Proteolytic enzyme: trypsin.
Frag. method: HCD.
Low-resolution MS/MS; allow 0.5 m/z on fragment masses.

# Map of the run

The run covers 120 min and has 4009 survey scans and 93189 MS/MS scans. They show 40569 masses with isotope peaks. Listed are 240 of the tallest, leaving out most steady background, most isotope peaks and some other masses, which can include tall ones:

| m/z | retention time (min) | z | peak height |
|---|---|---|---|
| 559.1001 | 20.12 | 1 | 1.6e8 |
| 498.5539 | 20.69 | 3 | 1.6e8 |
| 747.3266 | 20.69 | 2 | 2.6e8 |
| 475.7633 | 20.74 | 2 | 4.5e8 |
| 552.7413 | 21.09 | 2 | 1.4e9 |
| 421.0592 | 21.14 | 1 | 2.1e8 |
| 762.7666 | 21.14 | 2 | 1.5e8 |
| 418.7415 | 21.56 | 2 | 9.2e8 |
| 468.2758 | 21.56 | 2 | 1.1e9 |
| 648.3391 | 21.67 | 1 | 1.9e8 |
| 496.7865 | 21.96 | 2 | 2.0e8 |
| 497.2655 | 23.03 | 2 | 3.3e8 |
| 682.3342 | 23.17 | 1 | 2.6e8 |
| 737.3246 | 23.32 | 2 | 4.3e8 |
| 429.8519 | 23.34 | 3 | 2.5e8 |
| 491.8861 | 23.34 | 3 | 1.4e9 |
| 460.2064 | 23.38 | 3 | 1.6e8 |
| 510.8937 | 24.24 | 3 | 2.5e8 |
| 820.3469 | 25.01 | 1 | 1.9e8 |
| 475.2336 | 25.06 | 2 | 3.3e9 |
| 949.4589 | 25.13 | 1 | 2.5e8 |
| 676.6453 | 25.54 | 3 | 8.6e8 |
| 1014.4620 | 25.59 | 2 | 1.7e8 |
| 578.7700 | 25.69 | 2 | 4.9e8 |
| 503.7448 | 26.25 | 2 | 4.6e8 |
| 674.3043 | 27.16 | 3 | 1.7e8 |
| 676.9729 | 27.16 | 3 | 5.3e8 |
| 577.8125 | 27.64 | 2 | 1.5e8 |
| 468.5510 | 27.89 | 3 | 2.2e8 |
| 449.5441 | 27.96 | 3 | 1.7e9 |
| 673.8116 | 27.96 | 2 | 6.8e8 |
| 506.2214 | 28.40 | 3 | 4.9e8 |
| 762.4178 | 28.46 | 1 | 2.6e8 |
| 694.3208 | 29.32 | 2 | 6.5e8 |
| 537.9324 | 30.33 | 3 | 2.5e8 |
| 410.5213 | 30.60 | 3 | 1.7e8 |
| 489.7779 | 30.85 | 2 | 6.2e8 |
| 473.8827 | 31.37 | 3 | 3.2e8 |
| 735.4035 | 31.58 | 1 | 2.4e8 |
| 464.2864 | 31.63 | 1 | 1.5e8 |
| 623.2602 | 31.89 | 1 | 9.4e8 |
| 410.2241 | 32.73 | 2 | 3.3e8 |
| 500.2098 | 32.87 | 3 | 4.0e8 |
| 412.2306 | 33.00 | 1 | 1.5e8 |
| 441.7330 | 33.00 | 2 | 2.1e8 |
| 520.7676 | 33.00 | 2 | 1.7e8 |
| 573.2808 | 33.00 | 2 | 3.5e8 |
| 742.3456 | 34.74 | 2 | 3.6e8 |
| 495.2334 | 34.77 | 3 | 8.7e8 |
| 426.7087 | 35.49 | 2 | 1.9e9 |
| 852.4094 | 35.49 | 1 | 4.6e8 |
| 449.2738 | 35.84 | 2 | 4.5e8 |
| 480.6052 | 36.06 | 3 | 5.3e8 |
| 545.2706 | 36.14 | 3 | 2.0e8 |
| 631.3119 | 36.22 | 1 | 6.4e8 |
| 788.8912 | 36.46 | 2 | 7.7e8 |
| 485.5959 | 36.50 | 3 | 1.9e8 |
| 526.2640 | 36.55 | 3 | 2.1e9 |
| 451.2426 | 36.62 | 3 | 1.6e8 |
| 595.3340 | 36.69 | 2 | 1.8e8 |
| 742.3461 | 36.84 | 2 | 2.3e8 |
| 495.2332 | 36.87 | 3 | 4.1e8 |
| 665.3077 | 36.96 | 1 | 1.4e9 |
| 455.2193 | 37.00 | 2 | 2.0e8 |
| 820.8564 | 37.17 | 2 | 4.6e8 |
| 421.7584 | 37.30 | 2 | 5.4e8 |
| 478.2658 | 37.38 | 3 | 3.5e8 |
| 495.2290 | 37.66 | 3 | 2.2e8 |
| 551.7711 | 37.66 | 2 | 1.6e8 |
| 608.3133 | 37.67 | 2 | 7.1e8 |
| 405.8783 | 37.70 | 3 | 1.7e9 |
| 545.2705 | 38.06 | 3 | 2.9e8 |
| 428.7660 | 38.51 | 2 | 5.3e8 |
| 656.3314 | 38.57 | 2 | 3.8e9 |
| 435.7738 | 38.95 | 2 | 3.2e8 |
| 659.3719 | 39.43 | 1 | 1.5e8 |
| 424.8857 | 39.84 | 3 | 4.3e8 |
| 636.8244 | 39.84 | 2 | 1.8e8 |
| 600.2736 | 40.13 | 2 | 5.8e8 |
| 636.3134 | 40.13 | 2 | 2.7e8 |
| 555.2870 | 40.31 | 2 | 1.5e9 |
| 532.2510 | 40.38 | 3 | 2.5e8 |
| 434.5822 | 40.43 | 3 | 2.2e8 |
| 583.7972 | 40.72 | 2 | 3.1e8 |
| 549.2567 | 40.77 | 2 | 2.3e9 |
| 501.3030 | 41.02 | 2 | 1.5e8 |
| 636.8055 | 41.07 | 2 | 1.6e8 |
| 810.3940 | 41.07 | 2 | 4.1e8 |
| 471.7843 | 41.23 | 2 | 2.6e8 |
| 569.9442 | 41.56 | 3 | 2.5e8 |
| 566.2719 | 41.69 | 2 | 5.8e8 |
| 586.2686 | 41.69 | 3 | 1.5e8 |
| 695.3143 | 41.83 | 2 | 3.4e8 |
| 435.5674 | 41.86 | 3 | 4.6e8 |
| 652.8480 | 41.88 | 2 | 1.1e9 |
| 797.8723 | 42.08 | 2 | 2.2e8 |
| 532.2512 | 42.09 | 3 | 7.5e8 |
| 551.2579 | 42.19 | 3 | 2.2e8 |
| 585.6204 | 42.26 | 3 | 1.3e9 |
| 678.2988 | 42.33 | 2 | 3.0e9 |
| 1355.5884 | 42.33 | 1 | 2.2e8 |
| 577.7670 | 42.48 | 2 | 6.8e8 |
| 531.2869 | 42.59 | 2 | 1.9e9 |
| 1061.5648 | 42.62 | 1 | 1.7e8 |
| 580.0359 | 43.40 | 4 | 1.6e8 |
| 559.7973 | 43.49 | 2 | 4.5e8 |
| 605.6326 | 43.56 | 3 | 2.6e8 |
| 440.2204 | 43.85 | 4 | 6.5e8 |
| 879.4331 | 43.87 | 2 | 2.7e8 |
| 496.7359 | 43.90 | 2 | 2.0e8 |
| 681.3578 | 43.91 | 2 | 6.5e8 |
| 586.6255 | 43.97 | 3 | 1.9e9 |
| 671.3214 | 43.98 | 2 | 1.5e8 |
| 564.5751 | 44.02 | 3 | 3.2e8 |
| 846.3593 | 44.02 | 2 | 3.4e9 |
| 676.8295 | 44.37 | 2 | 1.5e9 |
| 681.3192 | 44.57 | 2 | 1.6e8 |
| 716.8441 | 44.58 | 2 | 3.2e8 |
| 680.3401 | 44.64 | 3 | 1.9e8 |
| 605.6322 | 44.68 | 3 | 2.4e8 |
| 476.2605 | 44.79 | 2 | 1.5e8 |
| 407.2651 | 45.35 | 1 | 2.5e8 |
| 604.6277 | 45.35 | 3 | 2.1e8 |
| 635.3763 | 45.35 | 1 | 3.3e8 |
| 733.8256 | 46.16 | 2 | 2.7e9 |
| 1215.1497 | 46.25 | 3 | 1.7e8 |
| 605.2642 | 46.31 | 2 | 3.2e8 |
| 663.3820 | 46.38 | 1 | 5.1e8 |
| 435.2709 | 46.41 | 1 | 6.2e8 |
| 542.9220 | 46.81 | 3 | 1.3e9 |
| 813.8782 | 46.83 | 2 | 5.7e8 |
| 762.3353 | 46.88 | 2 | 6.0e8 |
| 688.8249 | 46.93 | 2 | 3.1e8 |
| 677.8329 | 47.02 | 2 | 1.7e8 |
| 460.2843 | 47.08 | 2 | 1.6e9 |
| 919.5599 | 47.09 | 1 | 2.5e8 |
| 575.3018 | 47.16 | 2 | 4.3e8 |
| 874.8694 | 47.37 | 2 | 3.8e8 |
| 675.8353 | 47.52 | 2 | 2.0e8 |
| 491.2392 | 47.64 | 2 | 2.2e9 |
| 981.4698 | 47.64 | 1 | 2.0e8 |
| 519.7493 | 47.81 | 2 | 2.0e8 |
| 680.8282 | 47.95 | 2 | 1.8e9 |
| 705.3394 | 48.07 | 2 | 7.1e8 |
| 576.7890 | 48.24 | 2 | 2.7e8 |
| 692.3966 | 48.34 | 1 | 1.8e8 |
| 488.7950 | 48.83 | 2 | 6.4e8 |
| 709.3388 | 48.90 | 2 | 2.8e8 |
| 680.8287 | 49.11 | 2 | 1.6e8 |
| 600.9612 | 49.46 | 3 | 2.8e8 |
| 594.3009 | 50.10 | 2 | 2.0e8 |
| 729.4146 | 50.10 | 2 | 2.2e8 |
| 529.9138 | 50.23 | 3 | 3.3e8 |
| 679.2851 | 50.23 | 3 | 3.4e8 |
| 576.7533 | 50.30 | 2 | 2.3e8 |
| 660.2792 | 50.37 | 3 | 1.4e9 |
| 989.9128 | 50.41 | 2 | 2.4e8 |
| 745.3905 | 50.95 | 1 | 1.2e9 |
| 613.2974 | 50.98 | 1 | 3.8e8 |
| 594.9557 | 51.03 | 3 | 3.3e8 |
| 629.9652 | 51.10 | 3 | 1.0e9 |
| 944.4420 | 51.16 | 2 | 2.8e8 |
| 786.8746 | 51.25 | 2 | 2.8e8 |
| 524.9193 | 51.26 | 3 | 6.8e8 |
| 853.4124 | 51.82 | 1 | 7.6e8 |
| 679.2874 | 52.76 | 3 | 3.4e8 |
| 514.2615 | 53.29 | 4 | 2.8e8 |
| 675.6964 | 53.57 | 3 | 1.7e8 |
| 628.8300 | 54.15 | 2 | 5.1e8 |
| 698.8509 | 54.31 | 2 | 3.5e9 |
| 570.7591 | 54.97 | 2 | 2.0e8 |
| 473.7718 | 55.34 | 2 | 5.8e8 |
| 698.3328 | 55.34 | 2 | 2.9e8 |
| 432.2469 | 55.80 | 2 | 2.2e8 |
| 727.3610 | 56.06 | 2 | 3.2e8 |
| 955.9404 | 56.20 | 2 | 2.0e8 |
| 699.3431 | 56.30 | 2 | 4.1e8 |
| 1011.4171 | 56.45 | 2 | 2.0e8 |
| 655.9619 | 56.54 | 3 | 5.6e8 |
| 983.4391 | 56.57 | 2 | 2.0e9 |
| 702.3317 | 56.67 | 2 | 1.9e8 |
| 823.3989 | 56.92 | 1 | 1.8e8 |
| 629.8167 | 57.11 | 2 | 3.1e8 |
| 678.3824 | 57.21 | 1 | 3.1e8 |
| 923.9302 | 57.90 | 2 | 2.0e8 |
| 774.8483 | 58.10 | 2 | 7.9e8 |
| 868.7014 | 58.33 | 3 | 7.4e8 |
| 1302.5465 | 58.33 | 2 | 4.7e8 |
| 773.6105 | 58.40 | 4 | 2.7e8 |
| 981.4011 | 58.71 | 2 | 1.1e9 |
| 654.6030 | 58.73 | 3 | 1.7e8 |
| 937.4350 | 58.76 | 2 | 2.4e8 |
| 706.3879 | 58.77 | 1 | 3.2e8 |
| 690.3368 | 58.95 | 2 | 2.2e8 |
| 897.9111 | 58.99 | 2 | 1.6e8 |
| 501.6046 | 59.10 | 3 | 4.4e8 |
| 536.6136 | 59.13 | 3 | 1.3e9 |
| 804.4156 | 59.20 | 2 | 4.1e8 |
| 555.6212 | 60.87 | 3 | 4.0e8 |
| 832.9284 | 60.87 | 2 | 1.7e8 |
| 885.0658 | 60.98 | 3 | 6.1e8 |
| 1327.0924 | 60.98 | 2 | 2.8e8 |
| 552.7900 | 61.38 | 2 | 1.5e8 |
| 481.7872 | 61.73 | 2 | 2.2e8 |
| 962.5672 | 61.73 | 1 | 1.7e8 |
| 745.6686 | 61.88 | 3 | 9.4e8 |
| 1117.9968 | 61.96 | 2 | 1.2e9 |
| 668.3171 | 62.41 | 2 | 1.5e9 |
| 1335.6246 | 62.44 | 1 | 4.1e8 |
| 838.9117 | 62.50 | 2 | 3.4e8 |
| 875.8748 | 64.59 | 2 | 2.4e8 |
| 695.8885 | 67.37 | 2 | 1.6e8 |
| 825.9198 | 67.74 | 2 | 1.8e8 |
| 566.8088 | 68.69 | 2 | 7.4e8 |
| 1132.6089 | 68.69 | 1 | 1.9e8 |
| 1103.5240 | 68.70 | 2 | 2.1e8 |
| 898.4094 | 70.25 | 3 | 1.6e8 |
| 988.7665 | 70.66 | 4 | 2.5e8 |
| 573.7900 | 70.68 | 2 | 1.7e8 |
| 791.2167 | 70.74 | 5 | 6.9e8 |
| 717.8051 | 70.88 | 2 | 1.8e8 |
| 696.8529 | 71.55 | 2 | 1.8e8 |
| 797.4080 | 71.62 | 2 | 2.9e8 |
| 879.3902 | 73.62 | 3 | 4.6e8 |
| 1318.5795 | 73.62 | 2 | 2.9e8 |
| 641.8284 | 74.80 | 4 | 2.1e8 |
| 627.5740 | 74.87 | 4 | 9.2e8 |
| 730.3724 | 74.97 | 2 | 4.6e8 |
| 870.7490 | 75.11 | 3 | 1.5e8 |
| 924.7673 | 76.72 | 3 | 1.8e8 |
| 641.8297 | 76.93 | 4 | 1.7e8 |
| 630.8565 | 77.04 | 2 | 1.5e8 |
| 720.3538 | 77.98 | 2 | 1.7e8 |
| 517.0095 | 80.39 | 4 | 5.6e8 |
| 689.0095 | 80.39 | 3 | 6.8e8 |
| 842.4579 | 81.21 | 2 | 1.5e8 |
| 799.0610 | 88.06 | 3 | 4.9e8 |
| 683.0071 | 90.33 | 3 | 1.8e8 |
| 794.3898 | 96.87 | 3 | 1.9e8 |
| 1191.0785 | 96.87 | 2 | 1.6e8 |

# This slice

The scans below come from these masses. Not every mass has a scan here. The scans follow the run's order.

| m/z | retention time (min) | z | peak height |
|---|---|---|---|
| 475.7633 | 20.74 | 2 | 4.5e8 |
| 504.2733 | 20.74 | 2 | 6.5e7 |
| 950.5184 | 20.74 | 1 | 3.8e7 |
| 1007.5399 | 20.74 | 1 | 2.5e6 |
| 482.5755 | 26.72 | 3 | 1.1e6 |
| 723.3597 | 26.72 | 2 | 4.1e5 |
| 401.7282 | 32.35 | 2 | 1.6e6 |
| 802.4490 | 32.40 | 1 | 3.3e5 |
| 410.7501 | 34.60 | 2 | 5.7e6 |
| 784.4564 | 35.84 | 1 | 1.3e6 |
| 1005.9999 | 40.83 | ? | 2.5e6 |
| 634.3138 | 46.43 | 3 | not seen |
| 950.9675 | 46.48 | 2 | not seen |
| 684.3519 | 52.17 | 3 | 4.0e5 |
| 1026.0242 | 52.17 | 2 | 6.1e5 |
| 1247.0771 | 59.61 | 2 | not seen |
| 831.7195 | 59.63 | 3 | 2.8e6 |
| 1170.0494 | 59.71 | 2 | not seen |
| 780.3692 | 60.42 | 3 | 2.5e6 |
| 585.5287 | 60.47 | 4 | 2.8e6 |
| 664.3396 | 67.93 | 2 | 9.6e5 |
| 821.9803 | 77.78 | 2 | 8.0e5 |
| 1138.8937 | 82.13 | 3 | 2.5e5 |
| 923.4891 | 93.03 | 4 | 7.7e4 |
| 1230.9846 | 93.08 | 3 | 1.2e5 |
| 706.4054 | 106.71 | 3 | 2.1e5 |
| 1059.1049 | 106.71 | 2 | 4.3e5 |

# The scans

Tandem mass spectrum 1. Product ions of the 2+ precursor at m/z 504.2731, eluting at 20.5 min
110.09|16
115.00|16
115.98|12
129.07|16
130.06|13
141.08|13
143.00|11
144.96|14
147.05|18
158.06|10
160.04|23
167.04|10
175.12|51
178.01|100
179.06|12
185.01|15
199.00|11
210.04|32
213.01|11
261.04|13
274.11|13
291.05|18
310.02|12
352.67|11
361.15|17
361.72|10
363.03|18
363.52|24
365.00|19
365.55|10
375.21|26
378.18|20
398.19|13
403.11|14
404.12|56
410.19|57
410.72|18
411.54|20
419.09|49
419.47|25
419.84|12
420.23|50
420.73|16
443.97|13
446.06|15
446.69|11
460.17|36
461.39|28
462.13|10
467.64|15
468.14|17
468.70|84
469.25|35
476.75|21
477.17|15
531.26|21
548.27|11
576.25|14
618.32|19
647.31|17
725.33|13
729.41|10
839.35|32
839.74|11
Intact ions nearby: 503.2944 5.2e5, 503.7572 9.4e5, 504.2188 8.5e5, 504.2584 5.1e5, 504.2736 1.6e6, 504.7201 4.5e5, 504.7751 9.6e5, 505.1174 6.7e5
Ranking:
1) APNH[Carbamidomethyl]AVVSR [90%]
Explained peaks:
a_2 141.08
y_1 175.12
y_3 361.15
y_7 2+ 420.23
y_4 460.17
y_8 2+ 468.70
b_4 477.17
y_5 531.26
b_5 548.27
b_6 647.31
y_6 725.33
y_7 839.35

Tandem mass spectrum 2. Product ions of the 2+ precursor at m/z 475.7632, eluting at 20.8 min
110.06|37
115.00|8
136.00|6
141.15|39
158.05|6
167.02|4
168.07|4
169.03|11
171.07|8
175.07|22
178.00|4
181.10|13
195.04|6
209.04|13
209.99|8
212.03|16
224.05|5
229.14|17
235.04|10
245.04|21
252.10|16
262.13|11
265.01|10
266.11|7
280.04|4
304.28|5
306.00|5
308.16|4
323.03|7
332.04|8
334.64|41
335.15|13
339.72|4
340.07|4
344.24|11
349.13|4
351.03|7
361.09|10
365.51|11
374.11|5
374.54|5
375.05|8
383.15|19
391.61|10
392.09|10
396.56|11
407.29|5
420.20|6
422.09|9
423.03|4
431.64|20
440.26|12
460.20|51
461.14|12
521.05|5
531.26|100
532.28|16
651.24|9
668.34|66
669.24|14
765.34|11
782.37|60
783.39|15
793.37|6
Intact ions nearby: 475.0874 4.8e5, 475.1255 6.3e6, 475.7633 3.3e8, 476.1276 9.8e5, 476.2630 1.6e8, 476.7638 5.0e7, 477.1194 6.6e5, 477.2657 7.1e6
Relative to scan 1, this peptide measures about 57.02 Da lighter. The peaks in common include scan 1's y_1, y_3, y_4 and y_5. Shifted by that mass, divided by the ion's charge: scan 1's b_4 to 420.20, y_6 to 668.34, y_7 to 782.37, y_7 2+ to 391.61, y_8 2+ to 440.26.
Ranking:
1) APNHAVVSR [99%]
Explained peaks:
imm. H 110.06
a_2 141.15
y_1-NH3 158.05
b_2 169.03
y_1 175.07
y_2-NH3 245.04
y_2 262.13
b_3-H2O 265.01
y_6 2+ 334.64
y_3 361.09
y_7 2+ 391.61
b_4 420.20
y_8 2+ 440.26
y_4 460.20
y_4 M+1 461.14
y_5 531.26
y_5 M+1 532.28
y_6 668.34
y_6 M+1 669.24
y_7-NH3 765.34
y_7 782.37
y_7 M+1 783.39

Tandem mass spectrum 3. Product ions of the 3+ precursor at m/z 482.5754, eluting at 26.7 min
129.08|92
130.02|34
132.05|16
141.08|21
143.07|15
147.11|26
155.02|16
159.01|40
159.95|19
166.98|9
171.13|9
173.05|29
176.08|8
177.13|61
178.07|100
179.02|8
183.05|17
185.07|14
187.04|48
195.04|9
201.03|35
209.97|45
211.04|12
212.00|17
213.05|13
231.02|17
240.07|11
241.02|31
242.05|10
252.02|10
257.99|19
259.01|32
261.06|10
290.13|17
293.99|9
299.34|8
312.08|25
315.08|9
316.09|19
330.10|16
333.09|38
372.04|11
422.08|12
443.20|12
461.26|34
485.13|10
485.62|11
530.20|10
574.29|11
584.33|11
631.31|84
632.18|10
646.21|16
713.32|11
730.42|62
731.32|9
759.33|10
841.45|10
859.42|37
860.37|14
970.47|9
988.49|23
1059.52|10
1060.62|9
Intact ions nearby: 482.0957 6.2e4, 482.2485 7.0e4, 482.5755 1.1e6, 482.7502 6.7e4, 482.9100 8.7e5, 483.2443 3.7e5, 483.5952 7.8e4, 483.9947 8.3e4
Ranking:
1) AGEEAEEVGLKGEK [99%]
Explained peaks:
b_2 129.08
y_1 147.11
b_3-H2O 240.07
b_3 257.99
y_3-NH3 or y_6 2+ 316.09
y_3 333.09
y_4-H2O 443.20
y_4 461.26
y_10 2+ 530.20
y_5 574.29
y_6 631.31
y_6 M+1 632.18
y_7 730.42
y_7 M+1 731.32
y_8-H2O 841.45
y_8 859.42
y_8 M+1 860.37
y_9-H2O 970.47
y_9 988.49
y_10 1059.52
y_10 M+1 1060.62

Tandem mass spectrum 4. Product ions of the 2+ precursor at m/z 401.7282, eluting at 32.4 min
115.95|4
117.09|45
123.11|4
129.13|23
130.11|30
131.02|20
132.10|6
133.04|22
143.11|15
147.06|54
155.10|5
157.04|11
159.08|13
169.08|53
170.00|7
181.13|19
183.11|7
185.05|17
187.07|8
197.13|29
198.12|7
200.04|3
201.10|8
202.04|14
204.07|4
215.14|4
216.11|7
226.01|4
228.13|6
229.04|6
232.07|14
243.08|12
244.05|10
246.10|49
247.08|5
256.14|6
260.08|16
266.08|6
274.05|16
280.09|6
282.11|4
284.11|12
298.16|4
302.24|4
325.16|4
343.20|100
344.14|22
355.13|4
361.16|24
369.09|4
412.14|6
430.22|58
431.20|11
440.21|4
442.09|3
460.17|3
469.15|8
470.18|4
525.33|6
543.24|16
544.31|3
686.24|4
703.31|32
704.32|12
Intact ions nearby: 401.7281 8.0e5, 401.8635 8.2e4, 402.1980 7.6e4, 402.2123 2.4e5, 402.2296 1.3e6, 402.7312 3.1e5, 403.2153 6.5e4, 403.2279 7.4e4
Ranking:
1) VC[Carbamidomethyl]LSPVK [99%]
Explained peaks:
y_1-H2O 129.13
y_1 147.06
y_2-H2O 228.13
a_2 232.07
b_2-NH3 243.08
y_2 246.10
b_2 260.08
y_3-H2O 325.16
y_3 343.20
b_3-H2O 355.13
y_4-H2O 412.14
y_4 430.22
y_4 M+1 431.20
b_4-H2O 442.09
b_4 460.17
y_5-H2O 525.33
y_5 543.24
y_5 M+1 544.31
y_6 703.31
y_6 M+1 704.32

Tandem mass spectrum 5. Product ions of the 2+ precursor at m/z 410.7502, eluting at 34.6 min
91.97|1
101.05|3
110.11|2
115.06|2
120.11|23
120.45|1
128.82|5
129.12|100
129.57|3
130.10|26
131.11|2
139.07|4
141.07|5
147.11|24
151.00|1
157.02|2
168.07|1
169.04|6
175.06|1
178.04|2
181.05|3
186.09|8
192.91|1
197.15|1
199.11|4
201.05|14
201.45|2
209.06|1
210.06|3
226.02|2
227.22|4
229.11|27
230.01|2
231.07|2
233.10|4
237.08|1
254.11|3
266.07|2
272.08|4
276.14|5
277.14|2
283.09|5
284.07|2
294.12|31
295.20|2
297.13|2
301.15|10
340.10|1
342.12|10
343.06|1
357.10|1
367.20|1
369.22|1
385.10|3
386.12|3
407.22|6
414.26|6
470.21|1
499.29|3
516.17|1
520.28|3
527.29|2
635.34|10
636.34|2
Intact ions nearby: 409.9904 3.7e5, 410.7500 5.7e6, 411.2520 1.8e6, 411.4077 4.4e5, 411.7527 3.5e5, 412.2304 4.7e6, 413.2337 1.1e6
Ranking:
1) GKDLLFK [99%]
Explained peaks:
imm. F 120.11
y_1-H2O 129.12
y_1 147.11
b_2-NH3 169.04
b_2 186.09
y_2-H2O 276.14
b_3-H2O 283.09
y_2 294.12
b_3 301.15
y_3 407.22
b_4 414.26
a_5 499.29
y_4 520.28
y_5 635.34
y_5 M+1 636.34

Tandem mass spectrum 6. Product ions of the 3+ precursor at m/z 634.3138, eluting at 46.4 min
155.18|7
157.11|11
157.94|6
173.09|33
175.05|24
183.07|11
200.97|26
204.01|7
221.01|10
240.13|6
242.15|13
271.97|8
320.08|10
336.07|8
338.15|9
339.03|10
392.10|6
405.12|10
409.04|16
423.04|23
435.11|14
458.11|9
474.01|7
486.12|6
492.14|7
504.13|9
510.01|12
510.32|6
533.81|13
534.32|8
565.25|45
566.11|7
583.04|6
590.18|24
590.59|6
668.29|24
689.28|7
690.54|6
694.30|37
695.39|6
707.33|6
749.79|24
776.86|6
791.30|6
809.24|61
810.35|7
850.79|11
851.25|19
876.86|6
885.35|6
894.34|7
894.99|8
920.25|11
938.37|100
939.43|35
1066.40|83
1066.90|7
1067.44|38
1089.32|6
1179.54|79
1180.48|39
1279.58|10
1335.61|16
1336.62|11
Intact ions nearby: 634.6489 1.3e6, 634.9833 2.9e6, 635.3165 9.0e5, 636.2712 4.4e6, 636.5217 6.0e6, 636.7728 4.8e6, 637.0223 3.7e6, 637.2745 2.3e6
Ranking:
1) LSSDYGVLKEDEGVAYR [99%]
Explained peaks:
y_1-H2O 157.11
a_2 173.09
y_1 175.05
b_2-H2O 183.07
b_2 200.97
y_2-H2O 320.08
y_2 338.15
y_3-NH3 392.10
y_7 2+ 405.12
y_3 or b_8-H2O 2+ 409.04
y_9 2+ 533.81
y_5 565.25
y_10 2+ 590.18
y_12 2+ 668.29
y_6 694.30
y_6 M+1 695.39
y_13 2+ 749.79
y_7-H2O 791.30
y_7 809.24
y_7 M+1 810.35
y_15 2+ 851.25
y_16-H2O 2+ 885.35
y_16 2+ 894.34
y_8 938.37
y_8 M+1 939.43
y_9 1066.40
y_10 1179.54
y_10 M+1 1180.48
y_12 1335.61

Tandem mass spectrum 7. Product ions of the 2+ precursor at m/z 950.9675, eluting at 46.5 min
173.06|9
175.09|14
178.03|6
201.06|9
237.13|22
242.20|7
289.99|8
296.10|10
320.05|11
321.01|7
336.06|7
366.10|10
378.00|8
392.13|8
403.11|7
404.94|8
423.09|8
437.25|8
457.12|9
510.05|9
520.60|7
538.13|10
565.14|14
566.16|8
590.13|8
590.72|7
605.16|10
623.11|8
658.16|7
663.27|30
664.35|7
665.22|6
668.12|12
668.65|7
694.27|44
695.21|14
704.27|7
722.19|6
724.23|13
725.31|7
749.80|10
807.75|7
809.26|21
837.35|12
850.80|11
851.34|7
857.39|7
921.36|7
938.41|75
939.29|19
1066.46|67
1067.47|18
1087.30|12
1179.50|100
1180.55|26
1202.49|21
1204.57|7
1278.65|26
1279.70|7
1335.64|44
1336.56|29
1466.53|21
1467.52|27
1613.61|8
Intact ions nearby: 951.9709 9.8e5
Same neutral mass as scan 6, in a different charge state and at about the same time. Recurring here: scan 6's y_6, y_7, y_8, y_9, y_10, y_12, y_13 2+ and y_15 2+.
Ranking:
1) LSSDYGVLKEDEGVAYR [99%]
Explained peaks:
a_2 173.06
y_1 175.09
b_2 201.06
y_2-H2O 320.05
y_3-NH3 392.13
b_4 403.11
a_5 538.13
y_5 565.14
b_5 566.16
y_10 2+ 590.72
b_6-H2O 605.16
b_6 623.11
y_6 694.27
y_6 M+1 695.21
b_7-H2O 704.27
b_7 722.19
y_13 2+ 749.80
y_7 809.26
y_15 2+ 850.80
y_8-NH3 921.36
y_8 938.41
y_8 M+1 939.29
y_9 1066.46
y_9 M+1 1067.47
y_10 1179.50
y_10 M+1 1180.55
y_11 1278.65
y_11 M+1 1279.70
y_12 1335.64
y_14 1613.61

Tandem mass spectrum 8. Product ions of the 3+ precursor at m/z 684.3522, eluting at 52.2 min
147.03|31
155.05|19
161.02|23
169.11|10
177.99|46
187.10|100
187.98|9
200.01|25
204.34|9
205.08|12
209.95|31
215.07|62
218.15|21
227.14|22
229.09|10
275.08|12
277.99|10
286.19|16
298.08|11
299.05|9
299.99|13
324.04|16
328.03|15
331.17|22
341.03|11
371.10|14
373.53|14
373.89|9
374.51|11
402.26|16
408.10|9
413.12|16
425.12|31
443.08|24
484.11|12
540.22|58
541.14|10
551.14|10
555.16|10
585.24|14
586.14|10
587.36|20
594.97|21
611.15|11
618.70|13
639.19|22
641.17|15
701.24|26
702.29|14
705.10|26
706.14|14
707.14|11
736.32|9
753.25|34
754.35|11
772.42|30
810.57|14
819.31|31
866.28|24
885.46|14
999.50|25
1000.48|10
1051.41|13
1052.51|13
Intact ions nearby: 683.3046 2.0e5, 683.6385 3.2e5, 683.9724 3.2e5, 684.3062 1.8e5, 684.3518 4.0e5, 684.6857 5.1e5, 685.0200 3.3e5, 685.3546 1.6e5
Ranking:
1) DVAQPPETDVNLANNAALAK [99%]
Explained peaks:
y_1 147.03
a_2 187.10
b_2 215.07
y_2 218.15
b_3 286.19
y_3 331.17
y_4 402.26
y_6 587.36
y_7 701.24
y_7 M+1 702.29
y_8 772.42
y_16 2+ 819.31
y_9 885.46
y_10 999.50
y_10 M+1 1000.48

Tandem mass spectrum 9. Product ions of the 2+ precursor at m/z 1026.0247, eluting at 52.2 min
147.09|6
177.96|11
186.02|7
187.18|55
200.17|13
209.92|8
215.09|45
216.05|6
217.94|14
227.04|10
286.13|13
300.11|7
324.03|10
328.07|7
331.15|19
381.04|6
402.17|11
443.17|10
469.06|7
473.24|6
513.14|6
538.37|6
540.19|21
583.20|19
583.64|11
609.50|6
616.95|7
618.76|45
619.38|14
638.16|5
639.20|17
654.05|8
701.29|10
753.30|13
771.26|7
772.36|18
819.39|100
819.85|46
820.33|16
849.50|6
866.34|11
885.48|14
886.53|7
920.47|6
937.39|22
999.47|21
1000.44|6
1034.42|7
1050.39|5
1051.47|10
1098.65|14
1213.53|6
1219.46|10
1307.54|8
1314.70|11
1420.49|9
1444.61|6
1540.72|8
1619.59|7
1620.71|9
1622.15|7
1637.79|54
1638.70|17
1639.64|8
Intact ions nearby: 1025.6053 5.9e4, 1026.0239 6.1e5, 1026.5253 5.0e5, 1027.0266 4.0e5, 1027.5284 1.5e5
The same neutral mass as scan 8, in a different charge state and at about the same time. The peaks in common include that scan's y_2, y_3, y_4, y_7, y_8, y_9, y_10 and y_16 2+.
Ranking:
1) DVAQPPETDVNLANNAALAK [99%]
Explained peaks:
y_1 147.09
a_2 187.18
y_2-H2O 200.17
b_2 215.09
y_2 217.94
b_3 286.13
y_3 331.15
y_4 402.17
y_5 473.24
y_7 701.29
y_8 772.36
y_16 2+ 819.39
y_9 885.48
y_9 M+1 886.53
y_10 999.47
y_10 M+1 1000.44
b_10-H2O 1034.42
y_11 1098.65
y_12 1213.53
y_13 1314.70
y_15 1540.72
y_16-NH3 1620.71
y_16 1637.79
y_16 M+1 1638.70

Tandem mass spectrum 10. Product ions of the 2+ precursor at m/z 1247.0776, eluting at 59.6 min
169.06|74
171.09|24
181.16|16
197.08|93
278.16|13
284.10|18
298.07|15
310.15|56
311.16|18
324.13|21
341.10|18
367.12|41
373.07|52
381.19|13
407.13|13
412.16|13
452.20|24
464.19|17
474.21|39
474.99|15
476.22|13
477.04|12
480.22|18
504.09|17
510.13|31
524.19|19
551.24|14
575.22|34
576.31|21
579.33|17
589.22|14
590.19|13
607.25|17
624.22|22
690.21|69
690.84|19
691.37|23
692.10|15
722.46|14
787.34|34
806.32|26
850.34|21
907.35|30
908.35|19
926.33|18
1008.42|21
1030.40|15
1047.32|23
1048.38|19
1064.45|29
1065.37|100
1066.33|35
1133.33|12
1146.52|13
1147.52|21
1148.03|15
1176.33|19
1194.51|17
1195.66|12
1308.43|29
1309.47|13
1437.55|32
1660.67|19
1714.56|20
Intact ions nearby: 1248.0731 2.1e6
Ranking:
1) GLVPVLAENYENEGTGC[Carbamidomethyl]TDTPEK [98%]
Explained peaks:
b_2 171.09
b_4 367.12
y_3 373.07
y_4 474.21
b_6 579.33
y_5 589.22
y_6 690.21
y_7 850.34
y_8 907.35
y_8 M+1 908.35
y_9 1008.42
y_10-H2O 1047.32
y_19 2+ 1064.45
y_10 1065.37
y_10 M+1 1066.33
y_11 1194.51
y_11 M+1 1195.66
y_12 1308.43
y_12 M+1 1309.47
y_13 1437.55
y_15 1714.56

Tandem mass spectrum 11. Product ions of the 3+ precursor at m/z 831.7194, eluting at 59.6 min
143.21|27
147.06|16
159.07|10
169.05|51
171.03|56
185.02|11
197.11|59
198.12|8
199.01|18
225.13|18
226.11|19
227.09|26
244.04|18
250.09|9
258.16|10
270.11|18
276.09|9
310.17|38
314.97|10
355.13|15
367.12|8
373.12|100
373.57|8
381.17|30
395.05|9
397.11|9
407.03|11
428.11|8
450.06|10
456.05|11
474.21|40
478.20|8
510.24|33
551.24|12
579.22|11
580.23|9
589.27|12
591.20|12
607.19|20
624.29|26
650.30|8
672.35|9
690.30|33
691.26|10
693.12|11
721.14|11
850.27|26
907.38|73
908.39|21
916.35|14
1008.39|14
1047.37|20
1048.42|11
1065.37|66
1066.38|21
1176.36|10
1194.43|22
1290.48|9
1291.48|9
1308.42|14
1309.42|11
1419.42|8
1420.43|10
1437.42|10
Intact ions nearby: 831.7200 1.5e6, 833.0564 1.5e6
The same neutral mass as scan 10, in a different charge state and at about the same time. Recurring here: scan 10's y_6, y_7, y_8, y_9, y_10, y_11, y_12 and y_13.
Ranking:
1) GLVPVLAENYENEGTGC[Carbamidomethyl]TDTPEK [99%]
Explained peaks:
y_1 147.06
b_2 171.03
y_2-H2O 258.16
b_3 270.11
y_2 276.09
y_3-H2O 355.13
b_4 367.12
y_3 373.12
y_4 474.21
b_6 579.22
y_5 589.27
b_7 or b_12 2+ 650.30
y_6-H2O 672.35
y_6 690.30
y_6 M+1 691.26
y_7 850.27
y_8 907.38
y_8 M+1 908.39
y_9 1008.39
y_10-H2O 1047.37
y_10-H2O M+1 1048.42
y_10 1065.37
y_10 M+1 1066.38
y_11 1194.43
y_12-H2O 1290.48
y_12-H2O M+1 1291.48
y_12 1308.42
y_12 M+1 1309.42
y_13 1437.42

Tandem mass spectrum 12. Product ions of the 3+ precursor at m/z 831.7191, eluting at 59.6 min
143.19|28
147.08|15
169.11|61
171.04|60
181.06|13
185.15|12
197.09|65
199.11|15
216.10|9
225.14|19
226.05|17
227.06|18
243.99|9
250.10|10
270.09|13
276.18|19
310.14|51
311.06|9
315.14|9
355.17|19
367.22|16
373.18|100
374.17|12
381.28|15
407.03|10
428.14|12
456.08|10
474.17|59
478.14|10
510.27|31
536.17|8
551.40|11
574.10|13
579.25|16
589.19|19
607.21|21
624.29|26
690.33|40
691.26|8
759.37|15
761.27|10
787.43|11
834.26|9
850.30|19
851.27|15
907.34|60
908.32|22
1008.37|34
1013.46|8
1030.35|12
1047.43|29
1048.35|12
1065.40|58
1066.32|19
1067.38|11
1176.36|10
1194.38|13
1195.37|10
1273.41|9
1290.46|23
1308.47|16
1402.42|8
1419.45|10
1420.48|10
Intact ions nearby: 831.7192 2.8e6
Same precursor as scan 11 and at about the same time. Recurring here: scan 11's y_5, y_6, y_7, y_8, y_9, y_10, y_11 and y_12.
Ranking:
1) GLVPVLAENYENEGTGC[Carbamidomethyl]TDTPEK [99%]
Explained peaks:
y_1 147.08
b_2 171.04
b_3 270.09
y_2 276.18
y_3-H2O 355.17
b_4 367.22
y_3 373.18
y_3 M+1 374.17
y_4 474.17
b_6 579.25
y_5 589.19
y_6 690.33
y_6 M+1 691.26
y_7 850.30
y_8 907.34
y_8 M+1 908.32
y_9 1008.37
y_10-H2O 1047.43
y_10 1065.40
y_10 M+1 1066.32
y_11 1194.38
y_11 M+1 1195.37
y_12-H2O 1290.46
y_12 1308.47
y_13-NH3 1420.48

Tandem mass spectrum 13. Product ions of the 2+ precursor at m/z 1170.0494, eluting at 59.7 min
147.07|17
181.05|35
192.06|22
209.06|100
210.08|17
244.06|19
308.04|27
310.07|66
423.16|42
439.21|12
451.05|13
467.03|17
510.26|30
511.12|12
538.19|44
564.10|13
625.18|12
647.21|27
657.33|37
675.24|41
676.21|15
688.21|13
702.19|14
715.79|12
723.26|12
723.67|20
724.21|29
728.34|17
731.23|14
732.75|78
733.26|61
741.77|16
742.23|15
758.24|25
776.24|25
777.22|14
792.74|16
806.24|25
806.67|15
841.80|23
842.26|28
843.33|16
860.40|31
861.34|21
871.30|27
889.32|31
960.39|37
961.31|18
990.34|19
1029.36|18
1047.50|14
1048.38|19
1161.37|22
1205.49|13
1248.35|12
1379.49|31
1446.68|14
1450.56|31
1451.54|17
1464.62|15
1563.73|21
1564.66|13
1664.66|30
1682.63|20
Ranking:
1) AHVDDHTLASSNTDFAFSLYK [99%]
Explained peaks:
y_1 147.07
a_2 181.05
b_2 209.06
b_3 308.04
y_2 310.07
y_3 or b_4 423.16
y_4 510.26
y_4 M+1 511.12
b_5 538.19
a_6 647.21
y_5 657.33
b_6 675.24
b_6 M+1 676.21
y_6 728.34
b_14 2+ 732.75
b_7-H2O 758.24
b_7 776.24
b_7 M+1 777.22
b_15 2+ 806.24
b_16 2+ 841.80
b_8-H2O 871.30
b_8 889.32
b_9 960.39
b_9 M+1 961.31
y_8 990.34
b_10-H2O 1029.36
b_10 1047.50
y_10 1205.49
b_12 1248.35
y_12 1379.49
y_13 1450.56
y_13 M+1 1451.54
b_14 1464.62
y_14 1563.73
y_14 M+1 1564.66
y_15 or b_16-H2O 1664.66
b_16 1682.63

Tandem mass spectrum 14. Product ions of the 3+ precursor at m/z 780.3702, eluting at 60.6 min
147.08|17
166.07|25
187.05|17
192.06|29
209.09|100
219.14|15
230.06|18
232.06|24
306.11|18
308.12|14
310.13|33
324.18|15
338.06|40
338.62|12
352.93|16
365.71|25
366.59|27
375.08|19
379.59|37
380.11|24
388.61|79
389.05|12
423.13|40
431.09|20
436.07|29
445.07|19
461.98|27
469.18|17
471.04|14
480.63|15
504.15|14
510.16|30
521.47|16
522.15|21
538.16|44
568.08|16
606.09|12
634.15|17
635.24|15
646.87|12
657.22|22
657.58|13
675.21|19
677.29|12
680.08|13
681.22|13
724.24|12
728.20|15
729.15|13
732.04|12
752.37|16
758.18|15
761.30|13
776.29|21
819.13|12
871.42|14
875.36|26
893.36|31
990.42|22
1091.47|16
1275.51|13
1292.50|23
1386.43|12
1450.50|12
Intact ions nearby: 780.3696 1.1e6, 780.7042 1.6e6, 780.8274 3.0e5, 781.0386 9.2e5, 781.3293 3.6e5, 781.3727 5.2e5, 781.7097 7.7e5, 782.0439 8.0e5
The same neutral mass as scan 13, in a different charge state. The peaks in common include that scan's b_5, b_7, y_1, y_2, y_4, y_6, y_8 and y_13.
Ranking:
1) AHVDDHTLASSNTDFAFSLYK [99%]
Explained peaks:
y_1 147.08
b_2 209.09
b_3 308.12
y_2 310.13
b_6 2+ 338.06
b_7 2+ 388.61
b_4 or y_3 423.13
b_9 2+ 480.63
y_4 510.16
b_5 538.16
y_11 2+ 646.87
y_5 or b_6-H2O 657.22
b_6 or b_13 2+ 675.21
y_6 728.20
b_7-H2O 758.18
b_7 776.29
b_8-H2O 871.42
y_7 875.36
y_8 990.42
y_9 1091.47
y_11-NH3 1275.51
y_11 1292.50
y_13 1450.50

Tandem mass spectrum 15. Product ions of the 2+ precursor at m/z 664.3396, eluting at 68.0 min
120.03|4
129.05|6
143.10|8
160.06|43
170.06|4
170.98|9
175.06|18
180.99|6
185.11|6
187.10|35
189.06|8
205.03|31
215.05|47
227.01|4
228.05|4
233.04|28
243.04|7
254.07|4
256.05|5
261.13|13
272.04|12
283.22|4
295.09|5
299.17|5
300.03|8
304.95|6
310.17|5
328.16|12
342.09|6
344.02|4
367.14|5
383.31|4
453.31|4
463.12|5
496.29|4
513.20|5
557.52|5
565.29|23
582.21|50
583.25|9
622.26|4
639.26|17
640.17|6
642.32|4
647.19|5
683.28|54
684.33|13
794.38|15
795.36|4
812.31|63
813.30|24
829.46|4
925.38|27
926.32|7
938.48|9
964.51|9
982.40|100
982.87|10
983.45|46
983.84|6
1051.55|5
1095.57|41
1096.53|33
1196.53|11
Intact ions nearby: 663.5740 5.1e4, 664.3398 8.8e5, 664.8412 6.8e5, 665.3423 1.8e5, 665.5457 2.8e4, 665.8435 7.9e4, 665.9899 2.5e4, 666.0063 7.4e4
Ranking:
1) MTLGLETPYFR [99%]
Explained peaks:
imm. F 120.03
y_1 175.06
a_2 205.03
b_2-H2O 215.05
b_2 233.04
b_3-H2O 328.16
y_5 2+ 342.09
y_7 2+ 463.12
y_4-NH3 565.29
y_4 582.21
y_4 M+1 583.25
y_5 683.28
y_5 M+1 684.33
y_6-H2O 794.38
y_6 812.31
y_6 M+1 813.30
y_7 925.38
y_7 M+1 926.32
y_8-H2O 964.51
y_8 982.40
y_9 1095.57
y_9 M+1 1096.53
y_10 1196.53

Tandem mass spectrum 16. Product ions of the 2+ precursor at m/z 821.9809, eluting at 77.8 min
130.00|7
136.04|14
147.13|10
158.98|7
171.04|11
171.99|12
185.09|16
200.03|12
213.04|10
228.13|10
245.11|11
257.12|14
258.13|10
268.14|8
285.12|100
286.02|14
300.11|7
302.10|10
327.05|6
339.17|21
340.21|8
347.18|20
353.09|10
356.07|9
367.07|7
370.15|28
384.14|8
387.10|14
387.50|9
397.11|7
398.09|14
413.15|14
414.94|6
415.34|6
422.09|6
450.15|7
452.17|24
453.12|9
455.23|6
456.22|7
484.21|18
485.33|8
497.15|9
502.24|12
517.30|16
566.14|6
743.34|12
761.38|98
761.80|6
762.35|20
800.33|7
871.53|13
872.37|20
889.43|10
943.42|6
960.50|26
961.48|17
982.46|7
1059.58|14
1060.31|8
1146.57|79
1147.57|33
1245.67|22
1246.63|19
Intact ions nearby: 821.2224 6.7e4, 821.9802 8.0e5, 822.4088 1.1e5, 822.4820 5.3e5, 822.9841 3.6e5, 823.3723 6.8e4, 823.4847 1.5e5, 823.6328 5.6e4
Ranking:
1) IGNLVSVAQPFGLSLK [99%]
Explained peaks:
y_1-NH3 130.00
y_1 147.13
b_2 171.04
a_3 257.12
b_3-NH3 268.14
b_3 285.12
y_3 347.18
a_4 370.15
b_4 398.09
b_5 497.15
y_5 517.30
b_6-H2O 566.14
y_7-H2O 743.34
y_7 761.38
y_8 889.43
y_9-NH3 943.42
y_9 960.50
y_10 1059.58
y_11 1146.57
y_11 M+1 1147.57
y_12 1245.67
y_12 M+1 1246.63

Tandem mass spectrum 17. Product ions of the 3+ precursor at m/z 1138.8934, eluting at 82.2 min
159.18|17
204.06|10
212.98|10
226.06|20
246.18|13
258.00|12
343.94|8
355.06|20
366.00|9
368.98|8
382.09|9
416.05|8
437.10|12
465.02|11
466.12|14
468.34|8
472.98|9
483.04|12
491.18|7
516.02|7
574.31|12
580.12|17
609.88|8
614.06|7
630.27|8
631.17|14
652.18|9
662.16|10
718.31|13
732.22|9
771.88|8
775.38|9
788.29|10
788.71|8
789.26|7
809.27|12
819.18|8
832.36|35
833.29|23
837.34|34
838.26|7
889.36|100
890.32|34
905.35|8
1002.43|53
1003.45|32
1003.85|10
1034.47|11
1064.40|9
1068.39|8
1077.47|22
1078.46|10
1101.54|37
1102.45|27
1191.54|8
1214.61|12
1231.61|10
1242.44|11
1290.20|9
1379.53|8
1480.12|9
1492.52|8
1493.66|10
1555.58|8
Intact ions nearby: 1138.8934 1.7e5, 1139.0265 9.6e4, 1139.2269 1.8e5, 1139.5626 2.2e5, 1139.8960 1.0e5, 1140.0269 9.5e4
Ranking:
1) QEPQPPC[Carbamidomethyl]PPLSAGAEISYDYLVIGGGSGGLASAR [99%]
Explained peaks:
y_2 246.18
b_2 258.00
b_3 355.06
b_4-NH3 466.12
b_4 483.04
y_6 574.31
b_5 580.12
y_7 631.17
y_8 718.31
y_9 775.38
a_7 809.27
b_7-H2O 819.18
y_10 832.36
y_10 M+1 833.29
b_7 837.34
b_7 M+1 838.26
y_11 889.36
y_11 M+1 890.32
y_12 1002.43
y_12 M+1 1003.45
y_13 1101.54
y_13 M+1 1102.45
y_14 1214.61
b_11 1231.61

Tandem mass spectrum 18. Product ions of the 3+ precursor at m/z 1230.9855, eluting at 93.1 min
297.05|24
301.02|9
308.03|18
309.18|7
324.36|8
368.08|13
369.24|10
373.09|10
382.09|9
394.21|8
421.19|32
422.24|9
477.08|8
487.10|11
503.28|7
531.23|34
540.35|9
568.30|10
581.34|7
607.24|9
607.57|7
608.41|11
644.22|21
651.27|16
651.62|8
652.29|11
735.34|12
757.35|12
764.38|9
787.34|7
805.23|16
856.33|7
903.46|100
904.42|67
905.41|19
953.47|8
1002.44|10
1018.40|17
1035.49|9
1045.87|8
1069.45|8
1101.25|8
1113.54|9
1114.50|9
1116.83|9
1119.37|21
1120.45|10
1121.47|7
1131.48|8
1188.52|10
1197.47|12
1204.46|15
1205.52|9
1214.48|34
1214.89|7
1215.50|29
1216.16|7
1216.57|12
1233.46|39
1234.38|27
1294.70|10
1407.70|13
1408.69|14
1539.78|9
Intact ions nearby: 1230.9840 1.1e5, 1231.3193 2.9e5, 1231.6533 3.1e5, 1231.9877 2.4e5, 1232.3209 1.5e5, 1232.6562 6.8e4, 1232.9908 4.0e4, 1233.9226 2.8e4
Ranking:
1) HYVSC[Carbamidomethyl]SAVNTLPPIIFTINGVNYQVPAQAYILK [90%]
Explained peaks:
b_2 301.02
b_5 2+ 324.36
b_6 2+ or y_6 2+ 368.08
y_3 373.09
b_3-H2O 382.09
b_4 487.10
y_5 607.24
y_6 735.34
b_7-H2O 787.34
b_7 805.23
y_8 903.46
y_9 1002.44
b_9 1018.40
y_10-NH3 1113.54
b_10 1119.37
b_10 M+1 1120.45
a_11 1204.46
b_11-H2O 1214.48
y_12 1407.70
b_13-H2O 1408.69
b_14 1539.78

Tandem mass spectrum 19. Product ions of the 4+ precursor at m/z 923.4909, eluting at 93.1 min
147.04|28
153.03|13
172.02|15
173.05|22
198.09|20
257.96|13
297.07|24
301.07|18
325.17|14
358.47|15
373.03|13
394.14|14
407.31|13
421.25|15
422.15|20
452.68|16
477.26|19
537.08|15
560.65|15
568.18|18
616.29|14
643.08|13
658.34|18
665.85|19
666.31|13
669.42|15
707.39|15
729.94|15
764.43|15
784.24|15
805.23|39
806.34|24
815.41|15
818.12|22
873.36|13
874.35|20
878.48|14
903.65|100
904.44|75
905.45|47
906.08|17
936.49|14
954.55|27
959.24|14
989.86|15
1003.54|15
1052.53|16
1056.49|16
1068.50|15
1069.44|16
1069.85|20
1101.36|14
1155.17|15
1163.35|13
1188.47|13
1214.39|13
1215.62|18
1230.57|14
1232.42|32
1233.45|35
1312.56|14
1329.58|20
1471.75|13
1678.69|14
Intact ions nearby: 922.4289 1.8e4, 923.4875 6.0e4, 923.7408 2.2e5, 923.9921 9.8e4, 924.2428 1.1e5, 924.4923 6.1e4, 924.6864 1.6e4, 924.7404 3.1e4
The same neutral mass as scan 18, at another charge and at about the same time. Shared peaks include scan 18's b_2, b_7, y_3 and y_8.
Ranking:
1) HYVSC[Carbamidomethyl]SAVNTLPPIIFTINGVNYQVPAQAYILK [90%]
Explained peaks:
y_1 147.04
b_2 301.07
y_3 373.03
b_8 2+ or y_8 2+ 452.68
b_7 805.23
y_8 903.65
b_10-H2O 1101.36
y_22 2+ 1230.57
b_11 1232.42
b_12-NH3 1312.56
b_12 1329.58

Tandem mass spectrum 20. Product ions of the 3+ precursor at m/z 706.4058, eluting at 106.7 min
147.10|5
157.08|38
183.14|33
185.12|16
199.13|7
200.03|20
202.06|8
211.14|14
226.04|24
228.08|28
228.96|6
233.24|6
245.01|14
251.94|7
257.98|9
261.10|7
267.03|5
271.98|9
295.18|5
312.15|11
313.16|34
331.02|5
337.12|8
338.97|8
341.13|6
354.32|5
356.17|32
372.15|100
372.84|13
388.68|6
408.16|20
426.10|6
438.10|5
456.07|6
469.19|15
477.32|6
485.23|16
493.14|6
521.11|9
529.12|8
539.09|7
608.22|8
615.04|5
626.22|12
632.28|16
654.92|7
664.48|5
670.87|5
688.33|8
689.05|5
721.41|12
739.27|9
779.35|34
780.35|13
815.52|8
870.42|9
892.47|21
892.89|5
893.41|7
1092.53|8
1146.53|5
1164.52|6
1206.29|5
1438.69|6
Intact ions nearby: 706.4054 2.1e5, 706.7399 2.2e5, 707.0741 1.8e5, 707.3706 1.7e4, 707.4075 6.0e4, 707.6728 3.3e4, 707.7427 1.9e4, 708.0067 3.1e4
Ranking:
1) [Carbamyl]-IAQLPLTGSTSIIFFLPQK [85%]
Explained peaks:
y_1 147.10
b_1 157.08
a_2 200.03
b_2 228.08
b_3 356.17
y_3 372.15
b_4 469.19
y_4 485.23
y_5 632.28
y_6 779.35
y_7 892.47
y_9 1092.53
y_13 1438.69

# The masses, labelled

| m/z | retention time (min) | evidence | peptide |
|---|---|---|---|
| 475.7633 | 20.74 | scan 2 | APNHAVVSR |
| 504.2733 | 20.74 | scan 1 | APNH[Carbamidomethyl]AVVSR |
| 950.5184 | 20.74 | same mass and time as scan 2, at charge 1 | APNHAVVSR |
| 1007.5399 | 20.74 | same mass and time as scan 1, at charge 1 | APNH[Carbamidomethyl]AVVSR |
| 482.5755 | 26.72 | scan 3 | AGEEAEEVGLKGEK |
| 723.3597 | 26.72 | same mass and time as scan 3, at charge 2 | AGEEAEEVGLKGEK |
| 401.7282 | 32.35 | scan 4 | VC[Carbamidomethyl]LSPVK |
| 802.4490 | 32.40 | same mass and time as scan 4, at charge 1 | VC[Carbamidomethyl]LSPVK |
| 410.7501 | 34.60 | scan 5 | GKDLLFK |
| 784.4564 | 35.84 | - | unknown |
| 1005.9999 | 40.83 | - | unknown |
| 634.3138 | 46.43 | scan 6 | LSSDYGVLKEDEGVAYR |
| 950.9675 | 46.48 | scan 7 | LSSDYGVLKEDEGVAYR |
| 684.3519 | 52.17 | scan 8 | DVAQPPETDVNLANNAALAK |
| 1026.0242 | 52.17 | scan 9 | DVAQPPETDVNLANNAALAK |
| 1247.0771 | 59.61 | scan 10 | GLVPVLAENYENEGTGC[Carbamidomethyl]TDTPEK |
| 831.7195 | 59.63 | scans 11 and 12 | GLVPVLAENYENEGTGC[Carbamidomethyl]TDTPEK |
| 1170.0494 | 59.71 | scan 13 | AHVDDHTLASSNTDFAFSLYK |
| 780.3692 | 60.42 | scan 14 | AHVDDHTLASSNTDFAFSLYK |
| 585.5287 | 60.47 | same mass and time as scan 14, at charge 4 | AHVDDHTLASSNTDFAFSLYK |
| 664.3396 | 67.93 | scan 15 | MTLGLETPYFR |
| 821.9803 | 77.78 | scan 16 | IGNLVSVAQPFGLSLK |
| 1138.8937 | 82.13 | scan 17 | QEPQPPC[Carbamidomethyl]PPLSAGAEISYDYLVIGGGSGGLASAR |
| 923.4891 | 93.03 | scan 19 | HYVSC[Carbamidomethyl]SAVNTLPPIIFTINGVNYQVPAQAYILK |
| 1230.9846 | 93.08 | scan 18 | HYVSC[Carbamidomethyl]SAVNTLPPIIFTINGVNYQVPAQAYILK |
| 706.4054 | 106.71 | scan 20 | [Carbamyl]-IAQLPLTGSTSIIFFLPQK |
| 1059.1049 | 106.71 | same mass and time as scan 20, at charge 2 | [Carbamyl]-IAQLPLTGSTSIIFFLPQK |